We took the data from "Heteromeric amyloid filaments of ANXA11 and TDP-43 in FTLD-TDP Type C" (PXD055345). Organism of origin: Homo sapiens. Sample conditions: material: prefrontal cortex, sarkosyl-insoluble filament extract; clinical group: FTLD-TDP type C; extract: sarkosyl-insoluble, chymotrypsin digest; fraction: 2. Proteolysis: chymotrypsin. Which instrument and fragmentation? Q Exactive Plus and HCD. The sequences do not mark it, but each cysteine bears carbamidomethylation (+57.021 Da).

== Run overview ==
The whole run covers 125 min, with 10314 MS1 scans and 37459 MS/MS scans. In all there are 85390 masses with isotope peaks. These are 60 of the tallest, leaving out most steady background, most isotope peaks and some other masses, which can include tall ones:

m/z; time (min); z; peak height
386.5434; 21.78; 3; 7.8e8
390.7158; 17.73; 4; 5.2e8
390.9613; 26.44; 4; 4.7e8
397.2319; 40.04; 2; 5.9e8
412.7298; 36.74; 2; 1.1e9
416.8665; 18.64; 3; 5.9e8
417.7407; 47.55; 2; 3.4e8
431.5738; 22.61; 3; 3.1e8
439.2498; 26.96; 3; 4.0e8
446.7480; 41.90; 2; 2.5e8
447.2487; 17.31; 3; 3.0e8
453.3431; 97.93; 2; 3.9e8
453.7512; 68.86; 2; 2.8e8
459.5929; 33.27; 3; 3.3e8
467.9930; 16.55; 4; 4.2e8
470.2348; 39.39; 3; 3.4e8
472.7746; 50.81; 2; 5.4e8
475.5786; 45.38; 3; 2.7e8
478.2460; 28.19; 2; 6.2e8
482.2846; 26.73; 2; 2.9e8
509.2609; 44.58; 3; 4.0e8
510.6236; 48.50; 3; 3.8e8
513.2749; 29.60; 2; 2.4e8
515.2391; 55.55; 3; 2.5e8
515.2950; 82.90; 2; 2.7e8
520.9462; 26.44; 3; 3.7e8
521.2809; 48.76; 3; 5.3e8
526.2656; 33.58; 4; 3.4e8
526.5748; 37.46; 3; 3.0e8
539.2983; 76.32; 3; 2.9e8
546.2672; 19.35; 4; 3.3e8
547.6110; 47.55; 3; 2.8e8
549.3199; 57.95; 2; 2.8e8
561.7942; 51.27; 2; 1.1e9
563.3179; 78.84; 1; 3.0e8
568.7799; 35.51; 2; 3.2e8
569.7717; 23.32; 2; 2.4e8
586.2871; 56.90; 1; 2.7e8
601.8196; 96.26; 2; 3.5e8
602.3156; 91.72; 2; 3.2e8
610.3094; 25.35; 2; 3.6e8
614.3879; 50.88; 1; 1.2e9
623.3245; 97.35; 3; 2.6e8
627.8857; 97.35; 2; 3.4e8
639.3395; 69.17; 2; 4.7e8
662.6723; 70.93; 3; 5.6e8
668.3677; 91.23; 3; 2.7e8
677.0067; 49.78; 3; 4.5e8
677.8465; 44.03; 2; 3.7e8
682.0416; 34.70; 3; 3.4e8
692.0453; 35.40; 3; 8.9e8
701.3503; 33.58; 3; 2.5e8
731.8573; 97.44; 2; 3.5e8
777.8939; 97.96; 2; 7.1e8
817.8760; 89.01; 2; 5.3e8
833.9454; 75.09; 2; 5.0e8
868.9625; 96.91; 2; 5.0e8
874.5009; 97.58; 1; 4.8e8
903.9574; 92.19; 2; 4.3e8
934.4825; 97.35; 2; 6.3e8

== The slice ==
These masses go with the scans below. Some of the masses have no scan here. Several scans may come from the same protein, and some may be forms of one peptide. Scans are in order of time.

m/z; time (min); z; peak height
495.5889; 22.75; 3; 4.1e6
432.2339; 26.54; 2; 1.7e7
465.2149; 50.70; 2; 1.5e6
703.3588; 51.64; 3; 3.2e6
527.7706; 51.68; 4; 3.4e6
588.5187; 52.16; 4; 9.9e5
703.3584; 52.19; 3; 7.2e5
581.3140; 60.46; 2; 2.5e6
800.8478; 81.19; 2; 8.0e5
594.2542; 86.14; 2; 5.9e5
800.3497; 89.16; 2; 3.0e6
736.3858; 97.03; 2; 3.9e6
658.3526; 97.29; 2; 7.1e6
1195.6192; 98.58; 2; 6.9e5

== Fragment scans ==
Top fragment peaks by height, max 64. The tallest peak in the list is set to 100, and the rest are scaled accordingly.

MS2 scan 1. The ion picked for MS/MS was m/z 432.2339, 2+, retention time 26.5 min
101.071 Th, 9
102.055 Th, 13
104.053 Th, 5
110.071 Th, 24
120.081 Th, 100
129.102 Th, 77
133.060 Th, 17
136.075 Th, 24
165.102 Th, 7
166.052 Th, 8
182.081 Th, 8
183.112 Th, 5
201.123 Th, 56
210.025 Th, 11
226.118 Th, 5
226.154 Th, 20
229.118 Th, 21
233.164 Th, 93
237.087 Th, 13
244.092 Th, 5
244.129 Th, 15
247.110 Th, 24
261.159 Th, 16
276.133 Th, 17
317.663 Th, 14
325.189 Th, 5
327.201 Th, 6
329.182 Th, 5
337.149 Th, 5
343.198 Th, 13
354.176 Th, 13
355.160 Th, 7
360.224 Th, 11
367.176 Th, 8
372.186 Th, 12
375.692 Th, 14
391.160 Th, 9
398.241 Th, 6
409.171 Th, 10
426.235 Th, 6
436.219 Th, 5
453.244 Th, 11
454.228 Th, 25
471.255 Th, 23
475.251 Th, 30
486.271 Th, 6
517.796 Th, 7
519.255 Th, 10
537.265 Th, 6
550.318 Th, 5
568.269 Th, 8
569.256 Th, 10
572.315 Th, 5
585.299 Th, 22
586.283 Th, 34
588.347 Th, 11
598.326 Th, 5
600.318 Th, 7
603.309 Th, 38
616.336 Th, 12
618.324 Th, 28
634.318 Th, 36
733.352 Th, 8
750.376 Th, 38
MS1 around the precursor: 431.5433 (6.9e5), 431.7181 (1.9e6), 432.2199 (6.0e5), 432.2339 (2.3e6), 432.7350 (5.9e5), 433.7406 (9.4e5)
Possible identities:
1) IFQDKVN	good
Protein: Serine/threonine-protein phosphatase 2A 55 kDa regulatory subunit B alpha isoform (PPP2R2A, P63151) (or a close relative)
Matched peaks: 101.071: imm(Q), 120.081: imm(F), 133.060: y1, 233.164: a2, 261.159: b2, 343.198: y3-NH3, 360.224: y3, 367.176: y6-NH3++, 372.186: int QDK, 375.692: y6++, 391.160: int FQD, 471.255: int QDKV, 475.251: y4, 519.255: int FQDK, 585.299: y5-H2O, 586.283: y5-NH3, 603.309: y5, 733.352: y6-NH3, 750.376: y6

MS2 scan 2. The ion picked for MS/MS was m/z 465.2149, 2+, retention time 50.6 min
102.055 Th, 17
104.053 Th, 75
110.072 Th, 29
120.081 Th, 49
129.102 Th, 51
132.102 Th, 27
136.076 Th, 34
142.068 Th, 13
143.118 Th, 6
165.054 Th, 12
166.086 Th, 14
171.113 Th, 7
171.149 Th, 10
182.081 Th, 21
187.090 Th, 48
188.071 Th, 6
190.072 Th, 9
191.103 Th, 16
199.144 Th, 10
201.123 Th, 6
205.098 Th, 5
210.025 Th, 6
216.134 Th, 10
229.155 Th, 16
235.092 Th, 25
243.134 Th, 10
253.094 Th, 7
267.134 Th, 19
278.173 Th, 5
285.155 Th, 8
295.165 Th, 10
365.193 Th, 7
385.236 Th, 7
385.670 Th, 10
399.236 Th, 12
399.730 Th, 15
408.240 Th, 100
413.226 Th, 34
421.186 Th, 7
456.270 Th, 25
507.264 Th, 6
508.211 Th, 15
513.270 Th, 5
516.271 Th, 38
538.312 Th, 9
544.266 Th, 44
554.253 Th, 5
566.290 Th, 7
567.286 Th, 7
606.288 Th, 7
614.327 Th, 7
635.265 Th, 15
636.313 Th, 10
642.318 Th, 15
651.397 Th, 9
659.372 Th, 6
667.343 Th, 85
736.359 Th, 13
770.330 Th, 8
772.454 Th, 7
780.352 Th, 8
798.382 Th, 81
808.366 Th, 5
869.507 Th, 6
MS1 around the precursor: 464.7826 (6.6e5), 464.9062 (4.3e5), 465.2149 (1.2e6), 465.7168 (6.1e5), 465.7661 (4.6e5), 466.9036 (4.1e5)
Possible identities:
1) MMTRDYL	firm
Protein: Serine/threonine-protein phosphatase 2A 55 kDa regulatory subunit B alpha isoform (PPP2R2A, P63151) (or a close relative)
Matched peaks: 104.053: imm(M), 132.102: y1, 136.076: imm(Y), 235.092: a2, 295.165: y2, 566.290: y4, 635.265: b5, 667.343: y5, 798.382: y6

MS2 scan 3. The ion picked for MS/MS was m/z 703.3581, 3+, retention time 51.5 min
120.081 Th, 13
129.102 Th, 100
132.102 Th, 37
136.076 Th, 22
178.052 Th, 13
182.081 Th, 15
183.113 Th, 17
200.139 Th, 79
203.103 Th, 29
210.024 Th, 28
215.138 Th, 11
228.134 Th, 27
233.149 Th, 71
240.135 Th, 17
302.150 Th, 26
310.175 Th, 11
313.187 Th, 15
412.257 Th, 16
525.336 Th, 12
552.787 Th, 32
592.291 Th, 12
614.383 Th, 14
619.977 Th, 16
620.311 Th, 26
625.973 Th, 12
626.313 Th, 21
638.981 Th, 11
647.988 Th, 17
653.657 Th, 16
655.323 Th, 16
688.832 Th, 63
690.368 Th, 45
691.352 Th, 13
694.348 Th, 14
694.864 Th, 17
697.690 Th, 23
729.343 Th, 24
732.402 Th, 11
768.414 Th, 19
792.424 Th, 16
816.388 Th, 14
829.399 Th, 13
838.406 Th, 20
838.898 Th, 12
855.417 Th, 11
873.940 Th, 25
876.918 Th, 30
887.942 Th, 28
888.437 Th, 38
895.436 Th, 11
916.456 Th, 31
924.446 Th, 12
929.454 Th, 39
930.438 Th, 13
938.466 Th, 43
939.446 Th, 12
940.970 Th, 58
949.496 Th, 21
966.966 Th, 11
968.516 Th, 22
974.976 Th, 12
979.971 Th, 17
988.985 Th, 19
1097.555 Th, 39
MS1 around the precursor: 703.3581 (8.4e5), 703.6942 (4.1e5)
Possible identities:
1) NLKEEDGRYRDPTTVTTL	good
Protein: Serine/threonine-protein phosphatase 2A 55 kDa regulatory subunit B alpha isoform (PPP2R2A, P63151)
Matched peaks: 132.102: y1, 136.076: imm(Y), 200.139: a2, 203.103: int TT, 215.138: y2-H2O, 228.134: b2, 233.149: y2, 688.832: b11++, 690.368: y12++, 697.690: p-NH3+++, 729.343: b6, 829.399: b14-H2O++, 838.406: b14++, 876.918: y15++, 887.942: b15++, 888.437: b15++ iso1, 924.446: b8-H2O, 929.454: b16-H2O++, 938.466: b16++, 940.970: y16++, 988.985: b17++

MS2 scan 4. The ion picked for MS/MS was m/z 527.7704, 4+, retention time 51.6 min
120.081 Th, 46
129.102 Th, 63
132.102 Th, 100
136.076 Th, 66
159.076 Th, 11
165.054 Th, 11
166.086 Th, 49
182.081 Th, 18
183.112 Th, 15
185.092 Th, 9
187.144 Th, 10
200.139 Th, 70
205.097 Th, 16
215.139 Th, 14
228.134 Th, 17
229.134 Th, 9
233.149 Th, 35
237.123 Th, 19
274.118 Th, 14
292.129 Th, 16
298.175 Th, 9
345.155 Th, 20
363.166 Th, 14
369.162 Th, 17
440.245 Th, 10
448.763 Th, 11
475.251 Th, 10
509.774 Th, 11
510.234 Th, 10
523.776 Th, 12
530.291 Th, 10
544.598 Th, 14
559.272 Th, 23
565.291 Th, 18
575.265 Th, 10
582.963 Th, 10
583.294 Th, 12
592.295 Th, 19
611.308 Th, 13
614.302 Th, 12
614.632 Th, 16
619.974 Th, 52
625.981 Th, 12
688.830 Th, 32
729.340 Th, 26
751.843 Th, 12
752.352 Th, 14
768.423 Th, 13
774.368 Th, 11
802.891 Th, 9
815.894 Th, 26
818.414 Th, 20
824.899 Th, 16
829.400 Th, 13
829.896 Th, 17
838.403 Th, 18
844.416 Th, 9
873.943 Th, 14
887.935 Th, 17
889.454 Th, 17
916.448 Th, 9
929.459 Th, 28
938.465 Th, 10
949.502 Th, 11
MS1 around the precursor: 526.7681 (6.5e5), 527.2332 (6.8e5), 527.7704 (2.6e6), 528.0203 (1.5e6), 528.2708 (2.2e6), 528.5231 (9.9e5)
Same neutral mass as scan 3, at another charge and at about the same time. Shared peaks include that scan's b2, b6, b11++, b14++, b15++, b16++, y1 and y2.
Possible identities:
1) NLKEEDGRYRDPTTVTTL	good
Protein: Serine/threonine-protein phosphatase 2A 55 kDa regulatory subunit B alpha isoform (PPP2R2A, P63151)
Matched peaks: 132.102: y1, 136.076: imm(Y), 200.139: a2, 215.139: y2-H2O, 228.134: b2, 233.149: y2, 559.272: b14+++, 592.295: b15+++, 625.981: b16+++, 688.830: b11++, 729.340: b6, 829.400: b14-H2O++, 829.896: b14-NH3++, 838.403: b14++, 887.935: b15++, 929.459: b16-H2O++, 938.465: b16++

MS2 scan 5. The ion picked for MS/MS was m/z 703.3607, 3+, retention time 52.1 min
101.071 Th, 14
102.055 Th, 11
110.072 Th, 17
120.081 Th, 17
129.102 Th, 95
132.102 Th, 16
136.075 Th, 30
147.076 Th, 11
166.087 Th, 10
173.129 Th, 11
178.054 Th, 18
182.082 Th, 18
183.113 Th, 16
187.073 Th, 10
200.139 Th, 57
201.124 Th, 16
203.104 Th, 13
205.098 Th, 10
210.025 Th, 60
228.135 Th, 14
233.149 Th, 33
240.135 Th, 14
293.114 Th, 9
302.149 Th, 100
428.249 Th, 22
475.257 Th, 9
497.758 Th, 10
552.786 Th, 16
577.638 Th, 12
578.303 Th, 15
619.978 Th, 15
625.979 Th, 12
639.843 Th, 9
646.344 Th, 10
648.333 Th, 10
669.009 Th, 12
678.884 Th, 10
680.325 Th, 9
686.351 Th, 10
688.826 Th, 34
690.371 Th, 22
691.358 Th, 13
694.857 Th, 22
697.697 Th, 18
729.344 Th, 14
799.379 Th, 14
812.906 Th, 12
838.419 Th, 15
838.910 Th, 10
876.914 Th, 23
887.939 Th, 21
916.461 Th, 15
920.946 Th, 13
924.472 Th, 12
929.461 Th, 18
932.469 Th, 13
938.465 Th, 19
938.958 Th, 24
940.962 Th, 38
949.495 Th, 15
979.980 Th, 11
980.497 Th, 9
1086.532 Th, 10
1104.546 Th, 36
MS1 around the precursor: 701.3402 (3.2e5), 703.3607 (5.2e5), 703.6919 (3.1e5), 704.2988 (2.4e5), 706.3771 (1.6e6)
Same neutral mass as scan 4, at another charge. Recurring here: scan 4's b2, b6, b11++, b14++, b15++, b16++, y1 and y2.
Possible identities:
1) NLKEEDGRYRDPTTVTTL	good
Protein: Serine/threonine-protein phosphatase 2A 55 kDa regulatory subunit B alpha isoform (PPP2R2A, P63151)
Matched peaks: 102.055: imm(E), 132.102: y1, 136.075: imm(Y), 200.139: a2, 228.135: b2, 233.149: y2, 680.325: b11-NH3++, 688.826: b11++, 690.371: y12++, 729.344: b6, 838.419: b14++, 876.914: y15++, 887.939: b15++, 929.461: b16-H2O++, 932.469: y16-NH3++, 938.465: b16++, 940.962: y16++, 979.980: b17-H2O++

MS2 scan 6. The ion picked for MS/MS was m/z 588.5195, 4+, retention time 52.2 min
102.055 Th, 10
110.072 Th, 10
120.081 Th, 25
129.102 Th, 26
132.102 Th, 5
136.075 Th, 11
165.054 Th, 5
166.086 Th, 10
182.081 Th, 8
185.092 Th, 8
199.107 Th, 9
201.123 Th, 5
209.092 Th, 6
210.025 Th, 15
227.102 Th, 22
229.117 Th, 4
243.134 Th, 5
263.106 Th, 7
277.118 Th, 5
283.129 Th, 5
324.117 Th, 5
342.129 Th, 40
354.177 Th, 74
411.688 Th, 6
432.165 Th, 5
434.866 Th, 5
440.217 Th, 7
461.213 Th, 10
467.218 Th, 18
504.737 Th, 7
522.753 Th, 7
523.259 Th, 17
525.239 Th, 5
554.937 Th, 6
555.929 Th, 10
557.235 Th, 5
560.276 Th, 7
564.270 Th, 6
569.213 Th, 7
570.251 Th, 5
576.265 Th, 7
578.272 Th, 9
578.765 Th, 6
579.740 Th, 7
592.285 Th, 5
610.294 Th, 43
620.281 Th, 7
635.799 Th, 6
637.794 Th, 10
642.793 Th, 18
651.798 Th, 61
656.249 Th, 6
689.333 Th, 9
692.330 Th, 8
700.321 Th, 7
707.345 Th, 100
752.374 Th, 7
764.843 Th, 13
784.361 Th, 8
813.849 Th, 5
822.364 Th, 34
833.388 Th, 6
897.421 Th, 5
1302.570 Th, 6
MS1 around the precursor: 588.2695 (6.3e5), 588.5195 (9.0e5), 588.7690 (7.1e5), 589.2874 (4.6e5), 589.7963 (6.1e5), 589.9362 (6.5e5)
Possible identities:
1) CDRHSKLFEEPEDPSNRSF selected as M+1	firm
Protein: Serine/threonine-protein phosphatase 2A 55 kDa regulatory subunit B alpha isoform (PPP2R2A, P63151)
Matched peaks: 102.055: imm(E), 110.072: imm(H), 120.081: imm(F), 166.086: y1, 185.092: int PS, 199.107: int EP-CO, 209.092: int EP-H2O, 227.102: int EP, 277.118: int FE, 324.117: int PED-H2O, 342.129: int PED, 354.177: y6++, 411.688: y7++, 432.165: b3, 434.866: b10+++, 440.217: b7-H2O++, 467.218: b11+++, 522.753: b8++, 523.259: y4, 578.272: b9-H2O++, 578.765: b9-NH3++, 592.285: y5-H2O, 610.294: y5, 642.793: b10-H2O++, 651.798: b10++, 656.249: b5, 689.333: y6-H2O, 692.330: y17+++, 700.321: b11++, 707.345: y6, 764.843: b12++, 784.361: b6, 813.849: b13-NH3++, 822.364: y7, 897.421: b7, 1302.570: b10

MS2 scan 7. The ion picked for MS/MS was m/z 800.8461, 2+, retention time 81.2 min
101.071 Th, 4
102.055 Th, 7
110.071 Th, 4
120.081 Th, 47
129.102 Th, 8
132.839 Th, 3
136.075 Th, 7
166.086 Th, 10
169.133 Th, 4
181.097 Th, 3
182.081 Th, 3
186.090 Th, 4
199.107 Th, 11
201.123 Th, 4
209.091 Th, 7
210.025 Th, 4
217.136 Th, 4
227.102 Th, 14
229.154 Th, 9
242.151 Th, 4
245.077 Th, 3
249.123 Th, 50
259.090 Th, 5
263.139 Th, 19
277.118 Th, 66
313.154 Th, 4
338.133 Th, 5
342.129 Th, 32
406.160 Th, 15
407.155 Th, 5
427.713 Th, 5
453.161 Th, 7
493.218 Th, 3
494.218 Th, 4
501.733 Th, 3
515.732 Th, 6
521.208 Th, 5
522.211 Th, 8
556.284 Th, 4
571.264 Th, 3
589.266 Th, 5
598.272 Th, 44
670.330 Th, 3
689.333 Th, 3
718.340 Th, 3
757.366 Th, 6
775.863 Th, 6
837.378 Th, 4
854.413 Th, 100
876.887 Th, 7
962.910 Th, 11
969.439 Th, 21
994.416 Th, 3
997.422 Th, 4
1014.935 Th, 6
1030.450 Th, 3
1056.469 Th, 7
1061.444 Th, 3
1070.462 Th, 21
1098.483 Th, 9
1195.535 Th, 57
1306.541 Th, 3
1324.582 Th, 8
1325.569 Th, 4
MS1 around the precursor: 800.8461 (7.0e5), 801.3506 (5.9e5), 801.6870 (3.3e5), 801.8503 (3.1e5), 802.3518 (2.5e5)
Possible identities:
1) FEEPEDPSNRSFF	firm
Protein: Serine/threonine-protein phosphatase 2A 55 kDa regulatory subunit B alpha isoform (PPP2R2A, P63151) (or a close relative)
Matched peaks: 102.055: imm(E), 120.081: imm(F), 166.086: y1, 199.107: int EP-CO, 209.091: int EP-H2O, 227.102: int EP, 245.077: int ED, 249.123: a2, 259.090: int EE, 277.118: b2, 313.154: y2, 342.129: int PED, 406.160: b3, 427.713: y7++, 556.284: y4, 589.266: y10-H2O++, 598.272: y10++, 670.330: y5, 689.333: int PSNRSF, 757.366: y6, 854.413: y7, 969.439: y8, 1098.483: y9, 1195.535: y10, 1324.582: y11

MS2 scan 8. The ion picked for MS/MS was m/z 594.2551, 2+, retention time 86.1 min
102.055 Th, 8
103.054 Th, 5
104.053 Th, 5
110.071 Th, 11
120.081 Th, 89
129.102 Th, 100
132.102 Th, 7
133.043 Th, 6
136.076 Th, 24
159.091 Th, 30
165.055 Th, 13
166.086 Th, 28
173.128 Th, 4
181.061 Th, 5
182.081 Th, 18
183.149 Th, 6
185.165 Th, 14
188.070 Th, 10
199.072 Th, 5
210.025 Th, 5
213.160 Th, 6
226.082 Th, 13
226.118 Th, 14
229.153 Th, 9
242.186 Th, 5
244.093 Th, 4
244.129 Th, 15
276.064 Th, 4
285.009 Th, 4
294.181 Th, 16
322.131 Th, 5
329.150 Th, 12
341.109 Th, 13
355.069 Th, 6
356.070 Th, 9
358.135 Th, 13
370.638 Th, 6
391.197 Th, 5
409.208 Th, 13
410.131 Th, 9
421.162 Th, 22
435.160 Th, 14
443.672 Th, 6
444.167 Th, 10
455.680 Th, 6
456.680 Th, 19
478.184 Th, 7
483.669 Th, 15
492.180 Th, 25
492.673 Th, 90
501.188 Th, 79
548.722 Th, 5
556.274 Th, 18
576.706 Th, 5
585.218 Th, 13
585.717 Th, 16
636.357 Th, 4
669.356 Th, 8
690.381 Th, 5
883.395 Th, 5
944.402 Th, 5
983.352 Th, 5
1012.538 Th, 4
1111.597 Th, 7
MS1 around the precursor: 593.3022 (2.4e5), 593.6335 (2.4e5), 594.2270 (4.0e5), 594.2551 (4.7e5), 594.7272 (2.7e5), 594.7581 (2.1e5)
Possible identities:
1) ENDCIFDKF	firm
Protein: Serine/threonine-protein phosphatase 2A 55 kDa regulatory subunit B alpha isoform (PPP2R2A, P63151) (or a close relative)
Matched peaks: 102.055: a1, 120.081: imm(F), 133.043: imm(C(cam)), 166.086: y1, 226.082: b2-H2O, 244.093: b2, 294.181: y2, 341.109: b3-H2O, 391.197: y3-H2O, 409.208: y3, 556.274: y4, 669.356: y5

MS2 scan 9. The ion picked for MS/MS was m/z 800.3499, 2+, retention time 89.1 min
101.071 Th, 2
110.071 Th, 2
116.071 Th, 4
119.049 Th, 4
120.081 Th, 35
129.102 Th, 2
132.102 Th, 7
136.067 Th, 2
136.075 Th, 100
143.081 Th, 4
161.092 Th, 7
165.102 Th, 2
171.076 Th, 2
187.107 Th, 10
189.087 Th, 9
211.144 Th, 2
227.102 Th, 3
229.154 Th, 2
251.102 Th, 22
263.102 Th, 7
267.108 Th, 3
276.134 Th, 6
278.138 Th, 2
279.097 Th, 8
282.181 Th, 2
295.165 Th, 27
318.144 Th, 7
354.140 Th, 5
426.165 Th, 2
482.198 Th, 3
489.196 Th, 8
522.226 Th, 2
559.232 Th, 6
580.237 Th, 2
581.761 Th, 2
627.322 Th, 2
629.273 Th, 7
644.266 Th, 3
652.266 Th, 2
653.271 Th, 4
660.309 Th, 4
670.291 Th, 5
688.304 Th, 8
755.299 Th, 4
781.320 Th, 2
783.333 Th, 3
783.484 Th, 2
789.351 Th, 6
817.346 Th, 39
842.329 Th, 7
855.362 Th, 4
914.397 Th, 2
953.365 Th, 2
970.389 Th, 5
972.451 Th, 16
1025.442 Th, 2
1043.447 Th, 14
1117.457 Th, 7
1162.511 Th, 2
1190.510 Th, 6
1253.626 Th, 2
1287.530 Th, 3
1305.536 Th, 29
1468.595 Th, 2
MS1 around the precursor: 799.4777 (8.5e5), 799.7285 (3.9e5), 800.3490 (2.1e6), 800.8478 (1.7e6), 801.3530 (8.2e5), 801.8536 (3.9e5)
Possible identities:
1) STFQSHEPEFDYL	firm
Protein: Serine/threonine-protein phosphatase 2A 55 kDa regulatory subunit B alpha isoform (PPP2R2A, P63151) (or a close relative)
Matched peaks: 101.071: imm(Q), 110.071: imm(H), 120.081: imm(F), 132.102: y1, 136.075: imm(Y), 161.092: a2, 171.076: b2-H2O, 189.087: b2, 227.102: int EP, 251.102: int DY-CO, 263.102: int FD, 267.108: int HE, 276.134: int FQ, 279.097: int DY, 295.165: y2, 318.144: b3-H2O, 354.140: int SHE, 426.165: int FDY, 482.198: int QSHE, 489.196: int PEFD, 522.226: b9++, 644.266: b11-H2O++, 653.271: b11++, 660.309: a6, 670.291: b6-H2O, 688.304: b6, 789.351: a7, 817.346: b7, 914.397: b8, 1043.447: b9, 1162.511: a10, 1190.510: b10, 1287.530: b11-H2O, 1305.536: b11, 1468.595: b12

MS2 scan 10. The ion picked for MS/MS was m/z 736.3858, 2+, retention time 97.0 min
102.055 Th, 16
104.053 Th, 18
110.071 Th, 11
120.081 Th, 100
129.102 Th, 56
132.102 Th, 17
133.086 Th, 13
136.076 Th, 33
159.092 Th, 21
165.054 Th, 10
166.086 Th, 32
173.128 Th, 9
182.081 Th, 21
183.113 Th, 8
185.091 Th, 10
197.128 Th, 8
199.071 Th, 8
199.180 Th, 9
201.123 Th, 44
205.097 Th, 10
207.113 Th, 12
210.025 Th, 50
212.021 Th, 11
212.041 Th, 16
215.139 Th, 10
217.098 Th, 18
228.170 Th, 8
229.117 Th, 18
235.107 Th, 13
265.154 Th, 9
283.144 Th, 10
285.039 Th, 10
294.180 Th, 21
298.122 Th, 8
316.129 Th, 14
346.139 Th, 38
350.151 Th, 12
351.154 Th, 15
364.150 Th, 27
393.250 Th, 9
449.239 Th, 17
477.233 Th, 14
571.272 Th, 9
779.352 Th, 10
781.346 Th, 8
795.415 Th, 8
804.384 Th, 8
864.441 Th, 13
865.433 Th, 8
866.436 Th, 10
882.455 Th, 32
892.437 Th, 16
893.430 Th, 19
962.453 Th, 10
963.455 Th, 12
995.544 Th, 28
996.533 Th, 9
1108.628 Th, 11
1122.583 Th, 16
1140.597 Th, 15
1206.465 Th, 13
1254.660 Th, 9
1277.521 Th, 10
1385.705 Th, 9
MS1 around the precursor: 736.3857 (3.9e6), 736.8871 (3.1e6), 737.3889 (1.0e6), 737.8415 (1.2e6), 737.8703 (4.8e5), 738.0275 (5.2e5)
Possible identities:
1) FSEIISSISDVKF	firm
Protein: Serine/threonine-protein phosphatase 2A 55 kDa regulatory subunit B alpha isoform (PPP2R2A, P63151) (or a close relative)
Matched peaks: 102.055: imm(E), 120.081: imm(F), 166.086: y1, 207.113: a2, 217.098: b2-H2O, 235.107: b2, 294.180: y2, 346.139: b3-H2O, 364.150: b3, 393.250: y3, 449.239: a4, 477.233: b4, 795.415: y7, 864.441: y8-H2O, 865.433: y8-NH3, 882.455: y8, 995.544: y9, 1108.628: y10

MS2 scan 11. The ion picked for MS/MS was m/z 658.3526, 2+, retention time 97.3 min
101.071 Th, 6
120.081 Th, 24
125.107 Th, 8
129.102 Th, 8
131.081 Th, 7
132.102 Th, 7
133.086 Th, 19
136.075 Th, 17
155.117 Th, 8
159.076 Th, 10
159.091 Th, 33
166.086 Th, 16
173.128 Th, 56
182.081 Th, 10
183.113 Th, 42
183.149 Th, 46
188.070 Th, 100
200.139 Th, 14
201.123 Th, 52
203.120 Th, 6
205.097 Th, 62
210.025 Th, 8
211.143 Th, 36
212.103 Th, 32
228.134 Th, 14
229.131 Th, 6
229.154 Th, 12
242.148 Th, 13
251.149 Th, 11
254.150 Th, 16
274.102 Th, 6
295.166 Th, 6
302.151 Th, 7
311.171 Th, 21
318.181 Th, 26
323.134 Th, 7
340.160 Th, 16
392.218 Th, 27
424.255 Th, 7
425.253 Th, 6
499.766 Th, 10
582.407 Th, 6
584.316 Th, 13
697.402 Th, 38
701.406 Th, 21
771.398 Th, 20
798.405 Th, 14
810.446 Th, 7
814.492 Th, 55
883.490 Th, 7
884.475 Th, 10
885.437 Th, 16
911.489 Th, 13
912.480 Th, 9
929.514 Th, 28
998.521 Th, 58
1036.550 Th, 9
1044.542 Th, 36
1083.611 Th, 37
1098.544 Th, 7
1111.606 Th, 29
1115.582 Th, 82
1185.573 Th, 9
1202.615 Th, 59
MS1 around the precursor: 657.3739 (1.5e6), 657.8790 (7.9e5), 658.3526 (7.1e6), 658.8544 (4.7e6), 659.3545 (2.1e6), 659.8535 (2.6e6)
Possible identities:
1) LSADDLRINLW	firm
Protein: Serine/threonine-protein phosphatase 2A 55 kDa regulatory subunit B alpha isoform (PPP2R2A, P63151) (or a close relative)
Matched peaks: 131.081: int SA-CO, 159.076: int SA, 159.091: imm(W), 173.128: a2, 183.113: b2-H2O, 200.139: int IN-CO, 201.123: b2, 205.097: y1, 228.134: int IN, 254.150: b3-H2O, 274.102: int SAD, 318.181: y2, 499.766: b9++, 701.406: y5, 771.398: b7, 814.492: y6, 884.475: b8, 929.514: y7, 998.521: b9, 1044.542: y8, 1083.611: a10, 1111.606: b10, 1115.582: y9, 1202.615: y10

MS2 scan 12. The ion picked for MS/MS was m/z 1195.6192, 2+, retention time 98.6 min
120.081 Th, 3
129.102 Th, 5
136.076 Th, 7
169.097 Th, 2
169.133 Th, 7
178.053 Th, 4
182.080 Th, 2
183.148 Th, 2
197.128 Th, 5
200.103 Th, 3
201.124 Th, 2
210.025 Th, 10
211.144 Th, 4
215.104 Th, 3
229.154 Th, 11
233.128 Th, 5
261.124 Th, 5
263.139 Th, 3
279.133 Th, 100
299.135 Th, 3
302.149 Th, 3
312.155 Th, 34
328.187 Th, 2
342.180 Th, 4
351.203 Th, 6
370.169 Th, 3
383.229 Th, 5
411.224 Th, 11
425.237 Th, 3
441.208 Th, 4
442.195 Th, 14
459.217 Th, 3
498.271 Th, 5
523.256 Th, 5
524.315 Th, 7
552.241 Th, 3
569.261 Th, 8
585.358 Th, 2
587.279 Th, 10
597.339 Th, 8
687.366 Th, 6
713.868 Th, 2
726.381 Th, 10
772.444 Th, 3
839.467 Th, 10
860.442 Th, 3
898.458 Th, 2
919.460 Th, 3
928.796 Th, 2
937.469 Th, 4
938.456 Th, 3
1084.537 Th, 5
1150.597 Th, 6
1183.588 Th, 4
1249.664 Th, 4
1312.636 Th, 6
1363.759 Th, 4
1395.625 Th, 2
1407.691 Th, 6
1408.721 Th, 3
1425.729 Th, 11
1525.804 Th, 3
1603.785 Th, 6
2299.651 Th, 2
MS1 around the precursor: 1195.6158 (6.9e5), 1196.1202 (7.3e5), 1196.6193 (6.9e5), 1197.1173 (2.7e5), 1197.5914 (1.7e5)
Possible identities:
1) AAAQSGTPGPVFVELPVDVLYPY	good
Protein: 2-hydroxyacyl-CoA lyase 2 (ILVBL, A1L0T0)
Matched peaks: 120.081: imm(F), 136.076: imm(Y), 169.133: int PV-CO, 182.080: y1, 183.148: int LP-CO, 197.128: int PV, 200.103: int AQ, 211.144: int LP, 215.104: int VD, 261.124: y2-H2O, 279.133: y2, 312.155: int PVD, 328.187: int DVL, 342.180: b4, 351.203: int PGPV, 411.224: int PVDV, 425.237: int LPVD, 442.195: y3, 498.271: int PGPVF, 569.261: b7-H2O, 587.279: b7, 597.339: int PGPVFV, 687.366: int PVDVLY, 919.460: b11-H2O, 937.469: b11, 1084.537: b12, 1312.636: b14, 1408.721: b15-NH3, 1425.729: b15

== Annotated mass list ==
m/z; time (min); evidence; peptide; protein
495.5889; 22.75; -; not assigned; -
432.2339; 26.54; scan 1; IFQDKVN; PPP2R2A (or a close relative)
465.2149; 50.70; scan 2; MMTRDYL; PPP2R2A (or a close relative)
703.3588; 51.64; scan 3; NLKEEDGRYRDPTTVTTL; PPP2R2A
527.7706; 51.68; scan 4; NLKEEDGRYRDPTTVTTL; PPP2R2A
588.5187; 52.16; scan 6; CDRHSKLFEEPEDPSNRSF selected as M+1; PPP2R2A
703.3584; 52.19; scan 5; NLKEEDGRYRDPTTVTTL; PPP2R2A
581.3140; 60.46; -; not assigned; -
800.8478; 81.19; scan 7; FEEPEDPSNRSFF; PPP2R2A (or a close relative)
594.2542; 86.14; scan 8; ENDCIFDKF; PPP2R2A (or a close relative)
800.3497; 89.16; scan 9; STFQSHEPEFDYL; PPP2R2A (or a close relative)
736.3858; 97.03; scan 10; FSEIISSISDVKF; PPP2R2A (or a close relative)
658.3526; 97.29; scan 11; LSADDLRINLW; PPP2R2A (or a close relative)
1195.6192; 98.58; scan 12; AAAQSGTPGPVFVELPVDVLYPY; ILVBL

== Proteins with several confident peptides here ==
- Scans 1, 2, 3, 4, 5, 6, 7, 8, 9, 10 and 11: 9 peptides of Serine/threonine-protein phosphatase 2A 55 kDa regulatory subunit B alpha isoform (PPP2R2A, P63151). These scans cover residues 75-87, 135-152, 193-203, 262-293, 300-306, 338-346 and 441-447 of its 447 residues. 7 of the peptides could also come from a close relative.